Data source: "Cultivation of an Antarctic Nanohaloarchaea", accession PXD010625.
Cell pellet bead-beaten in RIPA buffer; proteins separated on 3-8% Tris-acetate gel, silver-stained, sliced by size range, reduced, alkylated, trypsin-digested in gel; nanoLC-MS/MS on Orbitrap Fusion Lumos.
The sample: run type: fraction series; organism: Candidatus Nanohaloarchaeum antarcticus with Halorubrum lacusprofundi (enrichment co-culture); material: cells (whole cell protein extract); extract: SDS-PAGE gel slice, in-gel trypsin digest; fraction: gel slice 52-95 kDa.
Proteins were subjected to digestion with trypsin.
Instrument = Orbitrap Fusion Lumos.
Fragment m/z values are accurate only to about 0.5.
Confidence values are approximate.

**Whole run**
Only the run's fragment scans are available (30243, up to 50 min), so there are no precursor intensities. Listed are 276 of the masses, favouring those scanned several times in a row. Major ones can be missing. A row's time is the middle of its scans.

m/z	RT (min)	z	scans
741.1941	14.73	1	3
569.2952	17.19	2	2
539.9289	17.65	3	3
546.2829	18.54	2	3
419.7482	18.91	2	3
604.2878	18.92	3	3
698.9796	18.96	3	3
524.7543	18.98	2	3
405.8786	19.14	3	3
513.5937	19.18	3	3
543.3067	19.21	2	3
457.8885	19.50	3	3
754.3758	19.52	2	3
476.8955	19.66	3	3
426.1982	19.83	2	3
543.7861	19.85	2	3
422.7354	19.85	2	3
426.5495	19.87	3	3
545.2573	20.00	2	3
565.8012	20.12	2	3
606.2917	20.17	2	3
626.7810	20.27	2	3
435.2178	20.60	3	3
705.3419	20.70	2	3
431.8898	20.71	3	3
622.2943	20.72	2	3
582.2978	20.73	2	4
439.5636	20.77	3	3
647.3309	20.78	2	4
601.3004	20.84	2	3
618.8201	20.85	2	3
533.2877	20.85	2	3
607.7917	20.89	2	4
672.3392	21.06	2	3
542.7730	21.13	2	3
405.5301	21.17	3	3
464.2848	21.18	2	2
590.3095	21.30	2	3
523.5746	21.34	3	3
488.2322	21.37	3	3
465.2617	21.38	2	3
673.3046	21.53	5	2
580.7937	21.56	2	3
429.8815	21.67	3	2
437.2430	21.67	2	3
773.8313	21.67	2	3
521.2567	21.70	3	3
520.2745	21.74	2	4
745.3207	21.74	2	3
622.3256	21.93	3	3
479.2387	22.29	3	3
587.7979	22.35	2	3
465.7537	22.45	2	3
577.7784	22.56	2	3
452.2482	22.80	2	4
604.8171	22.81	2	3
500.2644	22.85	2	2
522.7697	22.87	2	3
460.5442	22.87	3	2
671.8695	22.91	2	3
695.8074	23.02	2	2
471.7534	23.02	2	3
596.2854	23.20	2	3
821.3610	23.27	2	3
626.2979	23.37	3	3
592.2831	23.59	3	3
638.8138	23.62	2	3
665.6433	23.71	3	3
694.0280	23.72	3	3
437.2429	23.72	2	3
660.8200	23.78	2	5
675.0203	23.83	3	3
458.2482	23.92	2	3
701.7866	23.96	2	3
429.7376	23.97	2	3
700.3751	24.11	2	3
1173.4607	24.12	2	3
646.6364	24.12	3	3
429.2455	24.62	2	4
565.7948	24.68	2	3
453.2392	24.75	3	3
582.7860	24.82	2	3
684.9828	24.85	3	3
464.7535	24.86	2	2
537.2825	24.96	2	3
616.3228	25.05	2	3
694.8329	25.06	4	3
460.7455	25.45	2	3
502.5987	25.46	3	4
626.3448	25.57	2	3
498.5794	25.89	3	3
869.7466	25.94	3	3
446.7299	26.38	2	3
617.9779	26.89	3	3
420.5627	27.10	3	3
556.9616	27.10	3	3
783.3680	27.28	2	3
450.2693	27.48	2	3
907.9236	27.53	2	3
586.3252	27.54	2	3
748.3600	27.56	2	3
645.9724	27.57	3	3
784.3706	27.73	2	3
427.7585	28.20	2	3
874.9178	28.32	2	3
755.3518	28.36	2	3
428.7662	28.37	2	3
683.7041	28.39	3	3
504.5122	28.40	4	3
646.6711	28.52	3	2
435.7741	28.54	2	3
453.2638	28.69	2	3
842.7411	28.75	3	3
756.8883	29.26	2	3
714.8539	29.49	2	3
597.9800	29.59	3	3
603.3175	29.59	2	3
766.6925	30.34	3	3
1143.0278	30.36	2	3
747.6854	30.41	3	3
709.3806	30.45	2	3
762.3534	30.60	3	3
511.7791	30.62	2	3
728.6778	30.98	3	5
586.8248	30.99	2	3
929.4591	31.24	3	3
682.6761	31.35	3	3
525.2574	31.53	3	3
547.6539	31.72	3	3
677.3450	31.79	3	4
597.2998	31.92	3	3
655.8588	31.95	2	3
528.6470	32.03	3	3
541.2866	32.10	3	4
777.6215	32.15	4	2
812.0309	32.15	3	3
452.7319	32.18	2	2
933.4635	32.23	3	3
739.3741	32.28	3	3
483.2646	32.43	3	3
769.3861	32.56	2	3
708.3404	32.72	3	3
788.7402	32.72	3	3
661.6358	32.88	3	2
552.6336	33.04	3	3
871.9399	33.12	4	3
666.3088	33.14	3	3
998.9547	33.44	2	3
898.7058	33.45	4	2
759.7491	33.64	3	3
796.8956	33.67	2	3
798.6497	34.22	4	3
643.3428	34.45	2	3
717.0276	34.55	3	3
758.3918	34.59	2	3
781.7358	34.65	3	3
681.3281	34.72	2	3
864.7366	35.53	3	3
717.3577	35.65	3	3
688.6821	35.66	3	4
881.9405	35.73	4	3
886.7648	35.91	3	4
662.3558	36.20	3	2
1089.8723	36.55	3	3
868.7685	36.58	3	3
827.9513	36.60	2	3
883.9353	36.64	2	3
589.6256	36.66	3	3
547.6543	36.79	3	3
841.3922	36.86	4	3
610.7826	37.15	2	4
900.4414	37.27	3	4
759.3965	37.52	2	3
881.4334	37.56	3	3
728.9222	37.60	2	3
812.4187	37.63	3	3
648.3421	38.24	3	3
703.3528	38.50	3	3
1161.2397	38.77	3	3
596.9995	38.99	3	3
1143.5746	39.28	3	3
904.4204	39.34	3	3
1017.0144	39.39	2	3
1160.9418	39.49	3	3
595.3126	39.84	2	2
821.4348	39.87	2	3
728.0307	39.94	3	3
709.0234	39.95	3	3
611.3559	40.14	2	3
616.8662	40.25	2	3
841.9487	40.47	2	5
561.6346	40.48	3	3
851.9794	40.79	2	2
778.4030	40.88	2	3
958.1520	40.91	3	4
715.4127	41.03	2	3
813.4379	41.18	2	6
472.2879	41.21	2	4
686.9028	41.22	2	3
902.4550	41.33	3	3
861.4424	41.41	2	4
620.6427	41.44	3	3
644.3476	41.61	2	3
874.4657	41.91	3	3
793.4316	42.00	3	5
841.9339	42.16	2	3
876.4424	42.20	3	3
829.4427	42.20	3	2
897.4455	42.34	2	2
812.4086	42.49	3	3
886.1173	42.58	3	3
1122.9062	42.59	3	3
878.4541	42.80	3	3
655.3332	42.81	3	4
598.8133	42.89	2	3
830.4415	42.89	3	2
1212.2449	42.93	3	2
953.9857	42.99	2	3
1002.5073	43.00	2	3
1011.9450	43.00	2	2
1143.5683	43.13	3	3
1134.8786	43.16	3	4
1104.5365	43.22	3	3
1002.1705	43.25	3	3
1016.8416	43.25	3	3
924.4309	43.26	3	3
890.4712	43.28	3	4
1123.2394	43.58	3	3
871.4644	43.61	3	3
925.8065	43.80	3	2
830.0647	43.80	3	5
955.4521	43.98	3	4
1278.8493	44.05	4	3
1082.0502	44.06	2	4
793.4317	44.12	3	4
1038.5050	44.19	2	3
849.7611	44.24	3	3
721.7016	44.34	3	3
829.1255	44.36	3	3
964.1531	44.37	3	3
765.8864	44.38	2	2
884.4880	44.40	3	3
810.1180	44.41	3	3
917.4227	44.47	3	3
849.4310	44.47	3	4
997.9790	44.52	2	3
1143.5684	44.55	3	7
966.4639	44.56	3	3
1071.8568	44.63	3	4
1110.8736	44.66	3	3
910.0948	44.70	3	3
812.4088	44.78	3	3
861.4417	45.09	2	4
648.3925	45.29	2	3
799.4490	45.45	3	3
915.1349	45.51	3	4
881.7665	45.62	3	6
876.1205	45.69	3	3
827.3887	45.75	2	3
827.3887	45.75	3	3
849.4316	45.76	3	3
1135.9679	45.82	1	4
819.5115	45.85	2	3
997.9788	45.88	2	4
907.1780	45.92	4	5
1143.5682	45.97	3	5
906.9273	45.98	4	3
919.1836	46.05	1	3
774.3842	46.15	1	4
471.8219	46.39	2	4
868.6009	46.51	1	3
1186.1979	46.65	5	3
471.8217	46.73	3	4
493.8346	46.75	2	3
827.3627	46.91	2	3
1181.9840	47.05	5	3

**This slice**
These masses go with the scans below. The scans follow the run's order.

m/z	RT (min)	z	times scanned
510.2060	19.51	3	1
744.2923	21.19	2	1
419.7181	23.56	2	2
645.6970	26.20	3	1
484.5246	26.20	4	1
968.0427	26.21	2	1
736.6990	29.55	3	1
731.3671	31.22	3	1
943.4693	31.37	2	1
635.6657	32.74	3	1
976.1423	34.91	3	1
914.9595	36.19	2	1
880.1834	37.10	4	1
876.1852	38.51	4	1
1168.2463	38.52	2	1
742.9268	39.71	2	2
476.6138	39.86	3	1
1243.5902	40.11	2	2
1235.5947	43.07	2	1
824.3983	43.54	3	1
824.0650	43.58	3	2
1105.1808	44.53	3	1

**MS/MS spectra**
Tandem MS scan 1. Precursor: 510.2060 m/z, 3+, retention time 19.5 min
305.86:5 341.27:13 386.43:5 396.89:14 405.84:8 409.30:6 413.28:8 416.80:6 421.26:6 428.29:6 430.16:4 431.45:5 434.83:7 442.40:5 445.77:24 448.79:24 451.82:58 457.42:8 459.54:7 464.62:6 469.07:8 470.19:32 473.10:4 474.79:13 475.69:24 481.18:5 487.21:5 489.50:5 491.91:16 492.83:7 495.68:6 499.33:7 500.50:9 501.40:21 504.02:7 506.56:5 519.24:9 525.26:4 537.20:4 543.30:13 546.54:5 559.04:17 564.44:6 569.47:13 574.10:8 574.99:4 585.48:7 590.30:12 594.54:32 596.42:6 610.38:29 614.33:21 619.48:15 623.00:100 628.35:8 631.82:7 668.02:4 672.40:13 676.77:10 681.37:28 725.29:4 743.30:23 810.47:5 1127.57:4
Top candidate: APQDSDEAGM[Carbamidomethyl]C[Carbamidomethyl]YK
Match probability: 0.30
Competing matches: none of these, 0.70
Peak identities: 470.19 = y3, 481.18 = b5-H2O, 499.33 = b5, 559.04 = y9^2+, 610.38 = b11^2+, 614.33 = b6, 725.29 = b7-H2O, 743.30 = b7

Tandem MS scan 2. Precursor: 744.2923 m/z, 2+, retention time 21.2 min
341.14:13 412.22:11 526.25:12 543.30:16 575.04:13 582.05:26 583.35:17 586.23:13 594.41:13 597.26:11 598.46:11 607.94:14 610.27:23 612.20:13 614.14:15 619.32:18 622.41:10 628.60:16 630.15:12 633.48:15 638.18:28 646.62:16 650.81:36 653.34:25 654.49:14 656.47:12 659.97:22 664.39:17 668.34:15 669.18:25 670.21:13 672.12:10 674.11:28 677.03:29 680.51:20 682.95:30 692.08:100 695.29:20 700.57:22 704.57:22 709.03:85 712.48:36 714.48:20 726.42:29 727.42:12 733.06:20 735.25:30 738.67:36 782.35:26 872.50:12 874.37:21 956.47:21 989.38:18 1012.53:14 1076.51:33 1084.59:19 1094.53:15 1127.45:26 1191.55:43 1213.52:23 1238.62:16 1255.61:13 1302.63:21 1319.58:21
Top candidate: APQDSDEAGM[Oxidation]C[Carbamidomethyl]YK
Match probability: 0.95
Peak identities: 412.22 = b4, 597.26 = b6-NH3, 614.14 = b6, 709.03 = y12^2+, 726.42 = b7-NH3, 727.42 = b7-NH3 isotope, 735.25 = precursor-H2O^2+, 874.37 = y7, 989.38 = y8, 1076.51 = y9, 1191.55 = y10, 1319.58 = y11

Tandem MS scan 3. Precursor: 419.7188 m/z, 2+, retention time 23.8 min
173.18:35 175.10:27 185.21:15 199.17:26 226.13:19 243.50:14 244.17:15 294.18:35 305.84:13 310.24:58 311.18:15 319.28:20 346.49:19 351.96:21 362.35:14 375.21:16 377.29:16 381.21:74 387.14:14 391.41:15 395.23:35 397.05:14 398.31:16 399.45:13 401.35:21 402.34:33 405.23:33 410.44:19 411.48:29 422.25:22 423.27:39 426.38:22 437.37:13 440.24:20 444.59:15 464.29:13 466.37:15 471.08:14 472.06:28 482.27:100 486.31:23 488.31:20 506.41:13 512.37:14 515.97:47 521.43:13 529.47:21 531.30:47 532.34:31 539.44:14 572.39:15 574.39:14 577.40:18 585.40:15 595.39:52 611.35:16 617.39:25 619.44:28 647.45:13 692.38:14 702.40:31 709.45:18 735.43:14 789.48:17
Top candidate: ENLTAYK
Match probability: 0.95
Peak identities: 226.13 = b2-H2O, 244.17 = b2, 310.24 = y2, 381.21 = y3, 440.24 = b4-H2O, 464.29 = y4-H2O, 482.27 = y4, 577.40 = y5-H2O, 595.39 = y5, 692.38 = b6, 709.45 = y6

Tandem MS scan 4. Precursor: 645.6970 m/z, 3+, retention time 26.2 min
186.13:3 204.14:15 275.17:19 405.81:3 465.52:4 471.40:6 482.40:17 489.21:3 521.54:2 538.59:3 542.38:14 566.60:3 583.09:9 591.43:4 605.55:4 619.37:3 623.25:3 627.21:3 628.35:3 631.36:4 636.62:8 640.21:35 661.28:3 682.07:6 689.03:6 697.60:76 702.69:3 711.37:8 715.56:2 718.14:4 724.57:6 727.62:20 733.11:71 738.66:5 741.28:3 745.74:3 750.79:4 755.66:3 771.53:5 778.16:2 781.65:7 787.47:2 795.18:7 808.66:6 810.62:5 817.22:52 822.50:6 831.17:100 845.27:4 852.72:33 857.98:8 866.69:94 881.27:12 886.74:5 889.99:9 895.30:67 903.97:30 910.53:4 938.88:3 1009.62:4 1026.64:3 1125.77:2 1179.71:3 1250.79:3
Top candidate: RLPDTQVVVRNDAPVAGK
Match probability: 0.99
Peak identities: 186.13 = y2-H2O, 204.14 = y2, 275.17 = y3, 405.81 = b7^2+, 471.40 = y5, 482.40 = b4, 542.38 = y6, 583.09 = b10^2+, 697.60 = b12^2+, 711.37 = b6, 727.62 = y14^2+, 733.11 = b13^2+, 771.53 = y8, 781.65 = b14^2+, 831.17 = b15^2+, 866.69 = b16^2+, 881.27 = y17-H2O^2+, 889.99 = y17^2+, 895.30 = b17^2+, 1026.64 = y10, 1125.77 = y11

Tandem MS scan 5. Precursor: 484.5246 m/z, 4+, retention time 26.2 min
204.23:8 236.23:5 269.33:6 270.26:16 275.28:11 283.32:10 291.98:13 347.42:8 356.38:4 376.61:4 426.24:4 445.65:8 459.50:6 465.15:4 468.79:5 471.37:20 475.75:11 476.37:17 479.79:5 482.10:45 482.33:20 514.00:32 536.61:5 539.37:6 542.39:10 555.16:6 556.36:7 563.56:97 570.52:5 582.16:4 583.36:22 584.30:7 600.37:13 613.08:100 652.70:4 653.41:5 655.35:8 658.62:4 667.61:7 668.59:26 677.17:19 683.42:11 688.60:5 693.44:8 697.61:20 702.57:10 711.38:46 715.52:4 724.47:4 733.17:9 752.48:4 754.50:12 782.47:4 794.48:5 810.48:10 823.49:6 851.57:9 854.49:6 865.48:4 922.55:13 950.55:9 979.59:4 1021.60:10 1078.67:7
Same neutral mass as scan 4, in a different charge state and at about the same time. The peaks in common include scan 4's b4, b6, b12^2+, b13^2+, y2, y3, y5 and y6.
Top candidate: RLPDTQVVVRNDAPVAGK
Match probability: 0.99
Peak identities: 204.23 = y2, 236.23 = y5^2+, 270.26 = b2, 275.28 = y3, 471.37 = y5, 482.33 = b4, 514.00 = y10^2+, 542.39 = y6, 563.56 = y11^2+, 583.36 = b5, 584.30 = b5 isotope, 613.08 = y12^2+, 677.17 = y13^2+, 683.42 = a6, 693.44 = b6-H2O, 697.61 = b12^2+, 711.38 = b6, 733.17 = b13^2+, 754.50 = y8-NH3, 782.47 = a7, 810.48 = b7

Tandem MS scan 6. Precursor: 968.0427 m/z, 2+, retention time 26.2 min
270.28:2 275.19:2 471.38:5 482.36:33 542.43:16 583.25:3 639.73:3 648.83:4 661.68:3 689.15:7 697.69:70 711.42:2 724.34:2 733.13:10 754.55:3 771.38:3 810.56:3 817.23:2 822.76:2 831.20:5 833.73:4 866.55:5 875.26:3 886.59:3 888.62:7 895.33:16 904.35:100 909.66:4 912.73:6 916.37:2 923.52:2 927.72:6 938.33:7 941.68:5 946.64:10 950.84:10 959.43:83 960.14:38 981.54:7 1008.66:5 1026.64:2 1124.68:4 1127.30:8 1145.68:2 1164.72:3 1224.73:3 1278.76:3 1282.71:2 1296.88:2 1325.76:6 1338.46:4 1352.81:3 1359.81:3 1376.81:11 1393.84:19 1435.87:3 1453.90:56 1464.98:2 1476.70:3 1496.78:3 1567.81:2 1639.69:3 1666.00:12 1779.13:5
Same neutral mass as scan 5, at another charge and at about the same time. The peaks in common include scan 5's b4, b6, b7, b12^2+, b13^2+, y3, y5 and y6.
Top candidate: RLPDTQVVVRNDAPVAGK
Match probability: 0.99
Peak identities: 270.28 = b2, 275.19 = y3, 471.38 = y5, 482.36 = b4, 542.43 = y6, 697.69 = b12^2+, 711.42 = b6, 733.13 = b13^2+, 754.55 = y8-NH3, 771.38 = y8, 810.56 = b7, 833.73 = y16^2+, 895.33 = b17^2+, 927.72 = y9, 959.43 = precursor-H2O^2+, 1026.64 = y10, 1164.72 = b10, 1224.73 = y12, 1278.76 = b11, 1352.81 = y13, 1376.81 = b12-NH3, 1393.84 = b12, 1435.87 = y14-H2O, 1453.90 = y14, 1464.98 = b13, 1666.00 = y16, 1779.13 = y17

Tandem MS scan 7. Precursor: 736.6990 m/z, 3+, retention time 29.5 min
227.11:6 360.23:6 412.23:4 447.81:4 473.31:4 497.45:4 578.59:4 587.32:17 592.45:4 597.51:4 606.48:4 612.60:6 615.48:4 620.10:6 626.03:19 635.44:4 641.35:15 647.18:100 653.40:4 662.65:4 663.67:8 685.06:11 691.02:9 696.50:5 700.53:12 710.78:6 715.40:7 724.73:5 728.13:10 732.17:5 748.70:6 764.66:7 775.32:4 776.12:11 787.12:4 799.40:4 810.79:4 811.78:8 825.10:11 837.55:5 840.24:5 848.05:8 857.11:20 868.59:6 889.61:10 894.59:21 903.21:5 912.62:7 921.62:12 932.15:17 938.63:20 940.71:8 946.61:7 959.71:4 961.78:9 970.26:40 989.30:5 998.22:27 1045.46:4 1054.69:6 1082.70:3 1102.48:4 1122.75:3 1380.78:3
Top candidate: VGLPEGQM[Oxidation]GNSEVGHLNIGAGR
Match probability: 0.99
Peak identities: 360.23 = y4, 447.81 = y9^2+, 473.31 = y5, 497.45 = y10^2+, 587.32 = y6, 647.18 = y19^3+, 662.65 = y13^2+, 685.06 = y20^3+, 691.02 = y14^2+, 700.53 = y7, 764.66 = y15^2+, 837.55 = y8, 848.05 = y17-H2O^2+, 857.11 = y17^2+, 894.59 = y9, 921.62 = y18^2+, 970.26 = y19^2+, 989.30 = b20^2+, 1122.75 = y11, 1380.78 = y14

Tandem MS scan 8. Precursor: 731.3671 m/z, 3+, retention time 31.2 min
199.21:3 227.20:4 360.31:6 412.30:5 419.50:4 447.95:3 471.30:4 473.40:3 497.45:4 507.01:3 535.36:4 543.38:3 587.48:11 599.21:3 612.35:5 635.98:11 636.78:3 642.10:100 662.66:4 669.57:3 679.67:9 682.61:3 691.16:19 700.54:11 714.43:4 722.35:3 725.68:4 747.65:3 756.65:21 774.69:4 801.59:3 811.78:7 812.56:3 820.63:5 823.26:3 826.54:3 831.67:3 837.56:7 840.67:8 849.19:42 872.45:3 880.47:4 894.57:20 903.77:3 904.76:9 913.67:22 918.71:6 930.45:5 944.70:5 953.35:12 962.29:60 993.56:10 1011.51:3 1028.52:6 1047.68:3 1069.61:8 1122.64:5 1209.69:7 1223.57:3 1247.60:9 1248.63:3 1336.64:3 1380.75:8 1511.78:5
Relative to scan 7, this peptide measures about 16.00 Da lighter. Shared peaks include scan 7's y8, y9, y9^2+, y10^2+, y11, y13^2+, y14 and y14^2+. Shifted by that mass, divided by the ion's charge: scan 7's y15^2+ to 756.65, y17^2+ to 849.19, y18^2+ to 913.67, y19^2+ to 962.29, y19^3+ to 642.10.
Top candidate: VGLPEGQMGNSEVGHLNIGAGR
Match probability: 0.99
Peak identities: 360.31 = y4, 419.50 = y8^2+, 447.95 = y9^2+, 473.40 = y5, 497.45 = y10^2+, 535.36 = b6-H2O, 587.48 = y6, 635.98 = y19-H2O^3+, 642.10 = y19^3+, 662.66 = y13^2+, 669.57 = b14-H2O^2+, 679.67 = y20^3+, 691.16 = y14^2+, 700.54 = y7, 756.65 = y15^2+, 837.56 = y8, 849.19 = y17^2+, 894.57 = y9, 904.76 = y18-H2O^2+, 913.67 = y18^2+, 953.35 = y19-H2O^2+ or y19-NH3^2+, 962.29 = y19^2+, 993.56 = y10, 1122.64 = y11, 1209.69 = y12, 1380.75 = y14, 1511.78 = y15

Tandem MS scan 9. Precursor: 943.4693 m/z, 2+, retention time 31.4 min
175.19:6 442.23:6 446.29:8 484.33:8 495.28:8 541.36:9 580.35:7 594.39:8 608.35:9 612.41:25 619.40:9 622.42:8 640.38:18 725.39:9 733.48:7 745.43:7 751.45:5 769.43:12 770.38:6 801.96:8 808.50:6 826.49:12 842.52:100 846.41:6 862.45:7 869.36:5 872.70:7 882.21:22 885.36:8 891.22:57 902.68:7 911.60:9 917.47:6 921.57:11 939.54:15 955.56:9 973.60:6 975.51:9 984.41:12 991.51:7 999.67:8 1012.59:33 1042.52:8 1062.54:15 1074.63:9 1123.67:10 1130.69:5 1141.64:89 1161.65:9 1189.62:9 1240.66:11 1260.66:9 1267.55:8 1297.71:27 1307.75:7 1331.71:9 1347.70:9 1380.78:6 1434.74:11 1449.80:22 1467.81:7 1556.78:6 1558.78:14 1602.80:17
Top candidate: ELASM[Carbamidomethyl]GVEGIPGIEGVDR
Match probability: 0.30
Competing matches: [Carbamidomethyl]-ELASMGVEGIPGIEGVDR, 0.30; E[Carbamidomethyl]LASMGVEGIPGIEGVDR, 0.10; none of these, 0.30
The fragments leave the site open.
Peak identities for the first candidate: 175.19 = y1, 446.29 = y4, 640.38 = y13-H2O^2+, 842.52 = y8, 846.41 = a8, 955.56 = y9, 1012.59 = y10, 1123.67 = y11-H2O or b11-H2O, 1141.64 = y11, 1240.66 = y12, 1297.71 = y13, 1467.81 = y14-H2O

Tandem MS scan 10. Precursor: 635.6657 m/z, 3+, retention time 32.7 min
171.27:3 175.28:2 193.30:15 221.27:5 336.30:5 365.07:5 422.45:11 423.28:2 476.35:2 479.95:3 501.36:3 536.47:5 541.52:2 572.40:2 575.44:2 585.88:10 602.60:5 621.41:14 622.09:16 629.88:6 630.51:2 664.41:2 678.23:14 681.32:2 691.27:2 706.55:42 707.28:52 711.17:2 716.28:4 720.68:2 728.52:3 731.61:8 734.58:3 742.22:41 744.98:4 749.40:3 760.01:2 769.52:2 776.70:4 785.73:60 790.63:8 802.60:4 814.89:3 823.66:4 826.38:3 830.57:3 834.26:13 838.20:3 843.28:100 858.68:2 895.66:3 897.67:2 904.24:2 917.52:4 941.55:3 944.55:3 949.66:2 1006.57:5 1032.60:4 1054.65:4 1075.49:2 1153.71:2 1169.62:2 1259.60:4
Top candidate: GYDSAGLAVLDDRGVIQR
Match probability: 0.99
Peak identities: 175.28 = y1, 193.30 = a2, 221.27 = b2, 336.30 = b3, 422.45 = y7^2+, 536.47 = y9^2+, 572.40 = y5, 585.88 = y10^2+, 621.41 = y11^2+, 664.41 = b7, 678.23 = y12^2+, 706.55 = y13^2+, 707.28 = a8, 728.52 = y6, 742.22 = y14^2+, 785.73 = y15^2+, 834.26 = b9 or y16-H2O^2+, 843.28 = y16^2+ or y7, 941.55 = y8-NH3

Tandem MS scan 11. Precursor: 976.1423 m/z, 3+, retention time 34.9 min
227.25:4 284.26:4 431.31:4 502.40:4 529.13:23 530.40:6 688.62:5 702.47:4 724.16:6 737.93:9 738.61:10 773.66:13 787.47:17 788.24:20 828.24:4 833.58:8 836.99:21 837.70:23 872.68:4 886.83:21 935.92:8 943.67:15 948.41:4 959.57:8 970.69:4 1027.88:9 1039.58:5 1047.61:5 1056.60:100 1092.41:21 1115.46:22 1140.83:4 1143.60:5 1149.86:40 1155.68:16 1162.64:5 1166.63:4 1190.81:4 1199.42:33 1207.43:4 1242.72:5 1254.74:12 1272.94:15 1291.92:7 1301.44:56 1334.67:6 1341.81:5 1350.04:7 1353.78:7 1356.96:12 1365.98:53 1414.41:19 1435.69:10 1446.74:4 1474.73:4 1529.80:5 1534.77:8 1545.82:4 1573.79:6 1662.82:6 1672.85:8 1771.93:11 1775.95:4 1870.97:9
Top candidate: VPEGFVDEC[Carbamidomethyl]LDRGVVVVPGEAFGEHGR
Match probability: 0.99
Peak identities: 502.40 = a5, 529.13 = y10^2+, 530.40 = b5, 702.47 = y6, 737.93 = b13^2+, 773.66 = y7, 787.47 = b14^2+, 833.58 = y16^2+, 836.99 = b15^2+, 886.83 = b16^2+, 959.57 = y9, 1027.88 = y19^2+, 1039.58 = y10-NH3, 1056.60 = y10, 1092.41 = y20^2+, 1140.83 = y21-H2O^2+, 1149.86 = y21^2+, 1155.68 = y11, 1199.42 = y22^2+, 1254.74 = y12, 1272.94 = y23^2+, 1301.44 = y24^2+, 1353.78 = y13, 1356.96 = y25-H2O^2+, 1365.98 = y25^2+, 1414.41 = y26^2+, 1474.73 = b13, 1573.79 = b14, 1672.85 = b15, 1771.93 = b16, 1870.97 = b17

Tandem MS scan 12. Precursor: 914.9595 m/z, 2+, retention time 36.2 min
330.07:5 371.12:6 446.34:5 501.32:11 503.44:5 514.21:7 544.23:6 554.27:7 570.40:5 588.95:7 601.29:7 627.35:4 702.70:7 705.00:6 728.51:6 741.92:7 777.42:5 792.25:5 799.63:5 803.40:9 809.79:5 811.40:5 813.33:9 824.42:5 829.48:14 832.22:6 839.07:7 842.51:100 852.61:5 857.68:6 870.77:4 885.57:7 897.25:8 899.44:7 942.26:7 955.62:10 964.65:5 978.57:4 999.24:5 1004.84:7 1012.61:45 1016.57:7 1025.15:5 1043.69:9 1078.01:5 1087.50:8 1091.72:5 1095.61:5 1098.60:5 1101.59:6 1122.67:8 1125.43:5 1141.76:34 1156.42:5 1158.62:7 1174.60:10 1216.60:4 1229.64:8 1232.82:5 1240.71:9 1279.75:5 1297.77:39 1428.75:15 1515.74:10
Top candidate: ELASMGVEGIPGIEGVDR
Match probability: 0.99
Peak identities: 446.34 = y4, 514.21 = b5-H2O, 728.51 = y7-NH3, 824.42 = y8-H2O, 842.51 = y8, 955.62 = y9, 1012.61 = y10, 1141.76 = y11, 1240.71 = y12, 1279.75 = y13-H2O, 1297.77 = y13, 1428.75 = y14, 1515.74 = y15

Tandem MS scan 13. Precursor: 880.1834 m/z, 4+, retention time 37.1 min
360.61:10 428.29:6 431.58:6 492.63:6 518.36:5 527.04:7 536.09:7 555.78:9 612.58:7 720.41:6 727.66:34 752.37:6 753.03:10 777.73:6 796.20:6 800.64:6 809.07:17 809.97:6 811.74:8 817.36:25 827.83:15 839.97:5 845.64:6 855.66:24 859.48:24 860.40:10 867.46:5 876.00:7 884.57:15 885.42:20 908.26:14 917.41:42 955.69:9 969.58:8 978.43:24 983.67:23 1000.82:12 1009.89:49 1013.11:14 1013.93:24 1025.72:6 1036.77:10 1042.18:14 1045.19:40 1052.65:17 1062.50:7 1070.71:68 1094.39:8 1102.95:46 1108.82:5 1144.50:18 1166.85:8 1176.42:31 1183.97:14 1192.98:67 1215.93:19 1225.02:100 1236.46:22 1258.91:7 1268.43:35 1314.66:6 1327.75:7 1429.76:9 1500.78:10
Top candidate: GLRDLGDQQSPFDAWNTLQQTESLPLRM[Oxidation]ER
Match probability: 0.99
Peak identities: 428.29 = b8^2+, 492.63 = b9^2+, 536.09 = b10^2+, 612.58 = b6, 720.41 = y5, 727.66 = b7, 800.64 = y6-NH3, 809.07 = y13^2+, 855.66 = b8, 876.00 = precursor-H2O^4+, 955.69 = a9, 983.67 = b9, 1000.82 = y16-H2O^2+ or y8-NH3, 1009.89 = y16^2+, 1045.19 = y17^2+, 1052.65 = b10-H2O, 1070.71 = b10, 1102.95 = y18^2+, 1176.42 = y19^2+, 1215.93 = y20-H2O^2+, 1225.02 = y20^2+, 1268.43 = y21^2+, 1314.66 = b12, 1429.76 = b13, 1500.78 = b14

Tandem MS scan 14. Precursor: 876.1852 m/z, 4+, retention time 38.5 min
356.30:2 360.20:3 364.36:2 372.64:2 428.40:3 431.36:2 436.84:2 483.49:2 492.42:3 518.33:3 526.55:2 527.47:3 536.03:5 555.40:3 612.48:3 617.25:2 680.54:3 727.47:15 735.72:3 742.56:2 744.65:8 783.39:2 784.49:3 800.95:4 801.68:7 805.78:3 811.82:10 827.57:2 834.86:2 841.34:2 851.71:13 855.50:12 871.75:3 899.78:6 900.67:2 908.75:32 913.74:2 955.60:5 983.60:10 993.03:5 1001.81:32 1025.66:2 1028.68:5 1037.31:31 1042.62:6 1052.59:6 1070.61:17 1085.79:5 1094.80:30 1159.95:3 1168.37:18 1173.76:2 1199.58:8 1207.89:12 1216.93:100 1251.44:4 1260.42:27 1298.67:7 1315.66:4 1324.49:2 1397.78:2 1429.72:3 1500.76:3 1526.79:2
Against scan 13, this peptide measures about 15.99 Da lighter. Shared peaks include that scan's b7, b8, b8^2+, b9, b10, b10^2+, b13 and b14. Shifted by that mass, divided by the ion's charge: that scan's y16^2+ to 1001.81, y17^2+ to 1037.31, y18^2+ to 1094.80, y19^2+ to 1168.37, y20^2+ to 1216.93.
Top candidate: GLRDLGDQQSPFDAWNTLQQTESLPLRMER
Match probability: 0.99
Peak identities: 428.40 = b8^2+, 536.03 = b10^2+, 555.40 = b5, 612.48 = b6, 680.54 = y11^2+, 727.47 = b7, 744.65 = y12^2+, 784.49 = y6-NH3, 811.82 = y20^3+, 851.71 = y14^2+, 855.50 = b8, 908.75 = y15^2+, 955.60 = a9, 983.60 = b9, 1001.81 = y16^2+, 1037.31 = y17^2+, 1042.62 = a10, 1052.59 = b10-H2O, 1070.61 = b10, 1094.80 = y18^2+, 1168.37 = y19^2+, 1207.89 = y20-H2O^2+, 1216.93 = y20^2+, 1260.42 = y21^2+, 1324.49 = y22^2+, 1429.72 = b13, 1500.76 = b14

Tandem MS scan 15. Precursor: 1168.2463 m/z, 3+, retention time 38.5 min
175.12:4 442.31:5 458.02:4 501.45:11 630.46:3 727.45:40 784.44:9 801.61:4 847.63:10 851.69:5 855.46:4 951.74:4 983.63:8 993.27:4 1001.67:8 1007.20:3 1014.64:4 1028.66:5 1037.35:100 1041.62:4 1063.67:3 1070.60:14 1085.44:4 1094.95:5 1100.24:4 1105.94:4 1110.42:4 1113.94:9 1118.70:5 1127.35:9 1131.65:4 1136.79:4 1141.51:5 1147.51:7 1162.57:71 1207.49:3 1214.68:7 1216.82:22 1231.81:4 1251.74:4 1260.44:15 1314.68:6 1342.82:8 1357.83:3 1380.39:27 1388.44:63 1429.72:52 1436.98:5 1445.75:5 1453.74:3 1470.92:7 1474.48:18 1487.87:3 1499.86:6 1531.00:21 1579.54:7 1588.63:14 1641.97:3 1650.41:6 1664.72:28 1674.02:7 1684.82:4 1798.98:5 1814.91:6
Top candidate: GLRDLGDQQSPFDAWNTLQQTESLPLRMER with an M+1 precursor
Match probability: 0.90
Competing matches: GLRDLGDQQSPFDAWN[Deamidated]TLQQTESLPLRMER, 0.05
Deamidation and a 13C precursor both add about 1 Da.
Peak identities for the first candidate: 175.12 = y1, 442.31 = b4, 458.02 = y7^2+, 501.45 = y8^2+, 727.45 = b7, 784.44 = y6-NH3, 801.61 = y6, 851.69 = y14^2+, 855.46 = b8, 951.74 = b17^2+, 983.63 = b9 or y8-H2O, 1001.67 = y8, 1037.35 = y17^2+, 1070.60 = b10, 1127.35 = b20-H2O^2+, 1214.68 = y10-NH3, 1216.82 = y20^2+, 1231.81 = y10, 1260.44 = y21^2+, 1314.68 = b12, 1388.44 = y23^2+, 1429.72 = b13, 1445.75 = y24^2+, 1474.48 = y25^2+, 1487.87 = y12, 1531.00 = y26^2+, 1588.63 = y27^2+, 1664.72 = b29^2+, 1798.98 = y15-NH3

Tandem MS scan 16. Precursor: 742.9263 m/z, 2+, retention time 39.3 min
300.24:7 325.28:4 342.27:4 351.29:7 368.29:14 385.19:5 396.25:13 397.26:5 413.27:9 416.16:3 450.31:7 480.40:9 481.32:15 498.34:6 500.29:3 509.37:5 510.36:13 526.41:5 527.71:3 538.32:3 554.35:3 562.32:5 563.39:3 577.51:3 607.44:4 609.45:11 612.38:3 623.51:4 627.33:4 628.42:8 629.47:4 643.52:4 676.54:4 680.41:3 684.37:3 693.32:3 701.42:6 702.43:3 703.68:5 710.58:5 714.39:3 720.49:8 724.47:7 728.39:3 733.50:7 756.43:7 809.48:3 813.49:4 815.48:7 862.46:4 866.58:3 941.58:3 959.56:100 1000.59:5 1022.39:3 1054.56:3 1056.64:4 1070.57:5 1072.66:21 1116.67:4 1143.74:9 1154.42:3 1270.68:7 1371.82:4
Top candidate: LGGNALPE[Carbamidomethyl]LIVFGK
Match probability: 0.90
Peak identities: 325.28 = b4-NH3, 342.27 = b4, 351.29 = y3, 385.19 = a5, 396.25 = b5-NH3, 413.27 = b5, 450.31 = y4, 480.40 = y8^2+, 498.34 = a6, 509.37 = b6-NH3, 526.41 = b6, 623.51 = b7, 676.54 = y6, 809.48 = b8, 862.46 = y7, 941.58 = y8-H2O, 959.56 = y8, 1072.66 = y9, 1116.67 = b11-H2O, 1143.74 = y10, 1371.82 = y13

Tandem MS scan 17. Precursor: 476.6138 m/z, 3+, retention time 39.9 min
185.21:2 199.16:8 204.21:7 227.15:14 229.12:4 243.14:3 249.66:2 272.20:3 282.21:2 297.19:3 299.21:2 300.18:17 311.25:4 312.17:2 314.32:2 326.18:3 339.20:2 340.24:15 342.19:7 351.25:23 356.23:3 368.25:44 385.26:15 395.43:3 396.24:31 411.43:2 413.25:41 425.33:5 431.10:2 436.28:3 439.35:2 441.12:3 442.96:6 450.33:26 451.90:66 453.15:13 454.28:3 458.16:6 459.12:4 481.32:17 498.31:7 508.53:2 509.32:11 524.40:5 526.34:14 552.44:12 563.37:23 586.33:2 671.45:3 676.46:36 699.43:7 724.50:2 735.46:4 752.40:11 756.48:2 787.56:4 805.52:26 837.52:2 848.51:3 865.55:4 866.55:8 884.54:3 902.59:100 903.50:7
Relative to scan 16, the neutral mass is about 57.02 Da lighter. The peaks in common include scan 16's b4, b5, b6, y3, y4 and y6. Shifted by that mass, divided by the ion's charge: that scan's b8 to 752.40, y7 to 805.52, y8 to 902.59, y8^2+ to 451.90.
Top candidate: LGGNALPELIVFGK
Match probability: 0.99
Peak identities: 204.21 = y2, 282.21 = y5^2+, 342.19 = b4, 351.25 = y3, 385.26 = a5, 396.24 = b5-NH3, 413.25 = b5, 450.33 = y4, 451.90 = y8^2+, 508.53 = y9^2+, 509.32 = b6-NH3, 526.34 = b6, 563.37 = y5, 676.46 = y6, 752.40 = b8, 805.52 = y7, 848.51 = b9-NH3, 865.55 = b9, 884.54 = y8-H2O, 902.59 = y8, 903.50 = y8 isotope

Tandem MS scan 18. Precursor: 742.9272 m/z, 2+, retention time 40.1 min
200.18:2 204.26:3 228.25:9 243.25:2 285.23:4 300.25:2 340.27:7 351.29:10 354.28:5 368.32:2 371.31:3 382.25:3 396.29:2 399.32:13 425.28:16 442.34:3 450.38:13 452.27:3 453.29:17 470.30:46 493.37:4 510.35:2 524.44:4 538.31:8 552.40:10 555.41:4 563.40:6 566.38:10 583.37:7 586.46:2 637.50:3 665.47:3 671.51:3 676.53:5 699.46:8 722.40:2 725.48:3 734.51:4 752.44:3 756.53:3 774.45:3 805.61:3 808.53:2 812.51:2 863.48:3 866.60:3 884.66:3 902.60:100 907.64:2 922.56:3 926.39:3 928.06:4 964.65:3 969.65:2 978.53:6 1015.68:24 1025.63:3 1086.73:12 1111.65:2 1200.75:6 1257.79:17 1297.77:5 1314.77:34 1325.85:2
The same precursor as scan 16. A modification may sit on another residue here, which would move the fragments between the two sites. The peaks in common include that scan's y3, y4 and y6.
Top candidate: [Carbamidomethyl]-LGGNALPELIVFGK
Match probability: 0.80
Competing matches: none of these, 0.20
Peak identities: 200.18 = a2, 204.26 = y2, 228.25 = b2, 285.23 = b3, 351.29 = y3, 371.31 = a4, 382.25 = b4-NH3, 399.32 = b4, 442.34 = a5, 450.38 = y4, 452.27 = b5-H2O, 453.29 = b5-NH3, 470.30 = b5, 555.41 = a6, 563.40 = y5, 566.38 = b6-NH3, 583.37 = b6, 676.53 = y6, 805.61 = y7, 884.66 = y8-H2O, 902.60 = y8, 922.56 = b9, 1015.68 = y9, 1086.73 = y10, 1200.75 = y11, 1257.79 = y12, 1297.77 = y13-NH3, 1314.77 = y13

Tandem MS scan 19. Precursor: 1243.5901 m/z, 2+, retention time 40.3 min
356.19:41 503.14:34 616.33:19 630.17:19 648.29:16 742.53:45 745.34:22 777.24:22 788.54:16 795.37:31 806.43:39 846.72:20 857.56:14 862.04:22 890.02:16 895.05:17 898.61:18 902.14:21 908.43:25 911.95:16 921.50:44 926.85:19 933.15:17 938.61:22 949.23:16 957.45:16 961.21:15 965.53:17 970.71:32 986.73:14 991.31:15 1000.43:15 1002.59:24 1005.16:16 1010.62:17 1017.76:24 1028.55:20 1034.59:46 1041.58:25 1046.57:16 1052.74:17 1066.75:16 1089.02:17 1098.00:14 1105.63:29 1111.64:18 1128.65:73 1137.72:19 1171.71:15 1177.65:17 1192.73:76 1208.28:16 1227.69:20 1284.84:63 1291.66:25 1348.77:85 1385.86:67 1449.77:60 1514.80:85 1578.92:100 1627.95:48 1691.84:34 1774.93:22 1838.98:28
Top candidate: EYPEEFIETGVSAIDGM[Oxidation]NTLVR
Match probability: 0.99
Peak identities: 648.29 = b5, 788.54 = y7-H2O, 795.37 = b6, 806.43 = y7, 846.72 = y16^2+, 908.43 = b7, 921.50 = y8, 1034.59 = y9, 1105.63 = y10, 1177.65 = b10-H2O, 1192.73 = y11, 1291.66 = y12, 1348.77 = y13, 1449.77 = y14, 1578.92 = y15, 1691.84 = y16, 1838.98 = y17

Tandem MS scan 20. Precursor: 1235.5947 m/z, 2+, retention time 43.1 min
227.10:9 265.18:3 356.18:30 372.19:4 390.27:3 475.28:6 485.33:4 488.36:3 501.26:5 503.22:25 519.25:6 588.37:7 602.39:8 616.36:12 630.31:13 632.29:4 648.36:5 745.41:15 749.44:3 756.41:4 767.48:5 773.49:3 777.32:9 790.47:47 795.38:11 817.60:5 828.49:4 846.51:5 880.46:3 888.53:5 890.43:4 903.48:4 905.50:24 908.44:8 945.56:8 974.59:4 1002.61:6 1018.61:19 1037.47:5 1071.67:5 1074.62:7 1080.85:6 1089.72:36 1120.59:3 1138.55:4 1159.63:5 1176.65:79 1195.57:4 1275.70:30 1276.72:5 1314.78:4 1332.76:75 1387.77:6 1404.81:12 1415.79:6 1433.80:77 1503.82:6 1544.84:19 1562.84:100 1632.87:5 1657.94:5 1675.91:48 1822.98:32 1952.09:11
Relative to scan 19, this peptide measures about 15.99 Da lighter. Shared peaks include scan 19's b5, b6 and b7. Moved by the same mass: that scan's y7 to 790.47, y8 to 905.50, y9 to 1018.61, y11 to 1176.65, y12 to 1275.70.
Top candidate: EYPEEFIETGVSAIDGMNTLVR
Match probability: 0.99
Peak identities: 265.18 = a2, 372.19 = b3-H2O, 390.27 = b3, 488.36 = y4, 501.26 = b4-H2O, 519.25 = b4, 602.39 = y5, 630.31 = b5-H2O, 648.36 = b5, 767.48 = a6, 773.49 = y7-NH3, 777.32 = b6-H2O, 790.47 = y7, 795.38 = b6, 880.46 = a7, 888.53 = y8-NH3, 890.43 = b7-H2O, 905.50 = y8, 908.44 = b7, 1018.61 = y9, 1037.47 = b8, 1071.67 = y10-H2O, 1089.72 = y10 or y20^2+, 1120.59 = b9-H2O, 1138.55 = b9, 1159.63 = y11-NH3, 1176.65 = y11, 1195.57 = b10, 1275.70 = y12, 1314.78 = y13-H2O, 1332.76 = y13, 1415.79 = y14-H2O, 1433.80 = y14, 1544.84 = y15-H2O, 1562.84 = y15, 1657.94 = y16-H2O, 1675.91 = y16, 1822.98 = y17, 1952.09 = y18

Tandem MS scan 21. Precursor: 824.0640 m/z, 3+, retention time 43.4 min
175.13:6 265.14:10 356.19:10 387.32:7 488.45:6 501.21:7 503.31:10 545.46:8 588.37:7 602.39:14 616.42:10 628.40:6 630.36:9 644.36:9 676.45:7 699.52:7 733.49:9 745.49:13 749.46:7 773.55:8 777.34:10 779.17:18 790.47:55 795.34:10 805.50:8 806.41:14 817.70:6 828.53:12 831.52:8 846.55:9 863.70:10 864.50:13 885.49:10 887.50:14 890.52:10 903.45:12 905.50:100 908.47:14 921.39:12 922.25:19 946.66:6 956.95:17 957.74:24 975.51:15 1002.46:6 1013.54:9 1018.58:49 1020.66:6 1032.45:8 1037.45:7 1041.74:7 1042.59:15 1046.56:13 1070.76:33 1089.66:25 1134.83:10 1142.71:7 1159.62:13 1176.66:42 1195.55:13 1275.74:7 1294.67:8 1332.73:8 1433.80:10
Same neutral mass as scan 20, in a different charge state and at about the same time. The peaks in common include that scan's y5, y7, y8, y9, y11, y12, y13 and y14.
Top candidate: EYPEEFIETGVSAIDGMNTLVR
Match probability: 0.99
Peak identities: 175.13 = y1, 265.14 = a2, 387.32 = y3, 488.45 = y4, 501.21 = b4-H2O, 545.46 = y10^2+, 602.39 = y5, 733.49 = y6, 777.34 = b6-H2O, 790.47 = y7, 795.34 = b6, 887.50 = y8-H2O, 890.52 = b7-H2O, 905.50 = y8, 908.47 = b7, 1018.58 = y9, 1037.45 = b8, 1042.59 = b19^2+, 1089.66 = y10, 1159.62 = y11-NH3, 1176.66 = y11, 1195.55 = b10, 1275.74 = y12, 1294.67 = b11, 1332.73 = y13, 1433.80 = y14

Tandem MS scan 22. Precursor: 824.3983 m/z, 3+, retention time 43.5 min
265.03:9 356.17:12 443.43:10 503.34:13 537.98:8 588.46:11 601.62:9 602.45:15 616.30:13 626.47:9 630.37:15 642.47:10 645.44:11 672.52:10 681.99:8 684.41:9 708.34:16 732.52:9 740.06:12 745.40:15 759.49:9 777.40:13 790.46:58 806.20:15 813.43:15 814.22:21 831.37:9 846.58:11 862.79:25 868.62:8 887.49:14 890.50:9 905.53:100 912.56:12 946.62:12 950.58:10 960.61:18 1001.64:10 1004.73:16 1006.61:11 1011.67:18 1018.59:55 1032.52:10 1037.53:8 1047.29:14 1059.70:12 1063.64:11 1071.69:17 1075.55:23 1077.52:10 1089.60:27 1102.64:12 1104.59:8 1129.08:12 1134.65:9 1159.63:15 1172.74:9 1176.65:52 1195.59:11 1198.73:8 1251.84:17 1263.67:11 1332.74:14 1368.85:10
Top candidate: EYPEEFIETGVSAIDGMNTLVR with an M+1 precursor
Match probability: 0.90
Peak identities: 602.45 = y5, 777.40 = b6-H2O, 790.46 = y7, 887.49 = y8-H2O, 905.53 = y8, 1018.59 = y9, 1037.53 = b8, 1089.60 = y10, 1159.63 = y11-NH3, 1176.65 = y11, 1195.59 = b10, 1332.74 = y13

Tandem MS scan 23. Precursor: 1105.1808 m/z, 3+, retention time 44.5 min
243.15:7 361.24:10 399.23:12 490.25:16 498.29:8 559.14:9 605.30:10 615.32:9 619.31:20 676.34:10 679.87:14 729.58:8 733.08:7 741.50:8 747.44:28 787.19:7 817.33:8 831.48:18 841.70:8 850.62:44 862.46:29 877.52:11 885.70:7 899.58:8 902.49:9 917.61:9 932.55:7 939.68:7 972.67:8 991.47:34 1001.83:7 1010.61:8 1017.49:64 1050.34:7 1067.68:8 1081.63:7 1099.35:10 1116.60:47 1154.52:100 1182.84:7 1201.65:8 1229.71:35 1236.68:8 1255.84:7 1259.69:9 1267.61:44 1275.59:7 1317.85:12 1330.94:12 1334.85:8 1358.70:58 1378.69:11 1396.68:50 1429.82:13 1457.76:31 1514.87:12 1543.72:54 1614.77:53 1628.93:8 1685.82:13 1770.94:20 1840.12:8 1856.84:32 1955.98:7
Top candidate: VREYAPDADVLEVGNAAFEIYEDAADEWR
Match probability: 0.99
Peak identities: 361.24 = y2, 490.25 = y3, 559.14 = b10^2+, 605.30 = y4, 615.32 = b11^2+, 619.31 = b5, 676.34 = y5, 679.87 = b12^2+, 729.58 = b13^2+, 747.44 = y6, 831.48 = b7, 841.70 = b16-H2O^2+, 850.62 = b16^2+, 862.46 = y7, 902.49 = b8, 991.47 = y8, 1017.49 = b9, 1116.60 = b10, 1154.52 = y9, 1201.65 = a11, 1229.71 = b11, 1267.61 = y10, 1358.70 = b12, 1378.69 = y11-H2O, 1396.68 = y11, 1429.82 = a13, 1457.76 = b13, 1514.87 = b14, 1543.72 = y12, 1614.77 = y13, 1628.93 = b15, 1685.82 = y14, 1770.94 = b17, 1856.84 = y16, 1955.98 = y17

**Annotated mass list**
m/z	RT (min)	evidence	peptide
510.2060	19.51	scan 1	APQDSDEAGM[Carbamidomethyl]C[Carbamidomethyl]YK (only a guess)
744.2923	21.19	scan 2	APQDSDEAGM[Oxidation]C[Carbamidomethyl]YK
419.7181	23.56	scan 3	ENLTAYK
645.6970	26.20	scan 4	RLPDTQVVVRNDAPVAGK
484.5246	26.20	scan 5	RLPDTQVVVRNDAPVAGK
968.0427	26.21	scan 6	RLPDTQVVVRNDAPVAGK
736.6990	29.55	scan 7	VGLPEGQM[Oxidation]GNSEVGHLNIGAGR
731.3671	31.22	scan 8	VGLPEGQMGNSEVGHLNIGAGR
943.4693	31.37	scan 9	ELASM[Carbamidomethyl]GVEGIPGIEGVDR (only a guess)
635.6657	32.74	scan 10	GYDSAGLAVLDDRGVIQR
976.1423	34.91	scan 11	VPEGFVDEC[Carbamidomethyl]LDRGVVVVPGEAFGEHGR
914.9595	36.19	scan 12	ELASMGVEGIPGIEGVDR
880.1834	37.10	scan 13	GLRDLGDQQSPFDAWNTLQQTESLPLRM[Oxidation]ER
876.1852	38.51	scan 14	GLRDLGDQQSPFDAWNTLQQTESLPLRMER
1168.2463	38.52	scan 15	GLRDLGDQQSPFDAWNTLQQTESLPLRMER with an M+1 precursor
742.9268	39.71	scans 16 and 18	LGGNALPE[Carbamidomethyl]LIVFGK
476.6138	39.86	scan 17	LGGNALPELIVFGK
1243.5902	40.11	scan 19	EYPEEFIETGVSAIDGM[Oxidation]NTLVR
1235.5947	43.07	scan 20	EYPEEFIETGVSAIDGMNTLVR
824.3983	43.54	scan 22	EYPEEFIETGVSAIDGMNTLVR with an M+1 precursor
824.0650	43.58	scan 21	EYPEEFIETGVSAIDGMNTLVR
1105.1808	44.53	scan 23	VREYAPDADVLEVGNAAFEIYEDAADEWR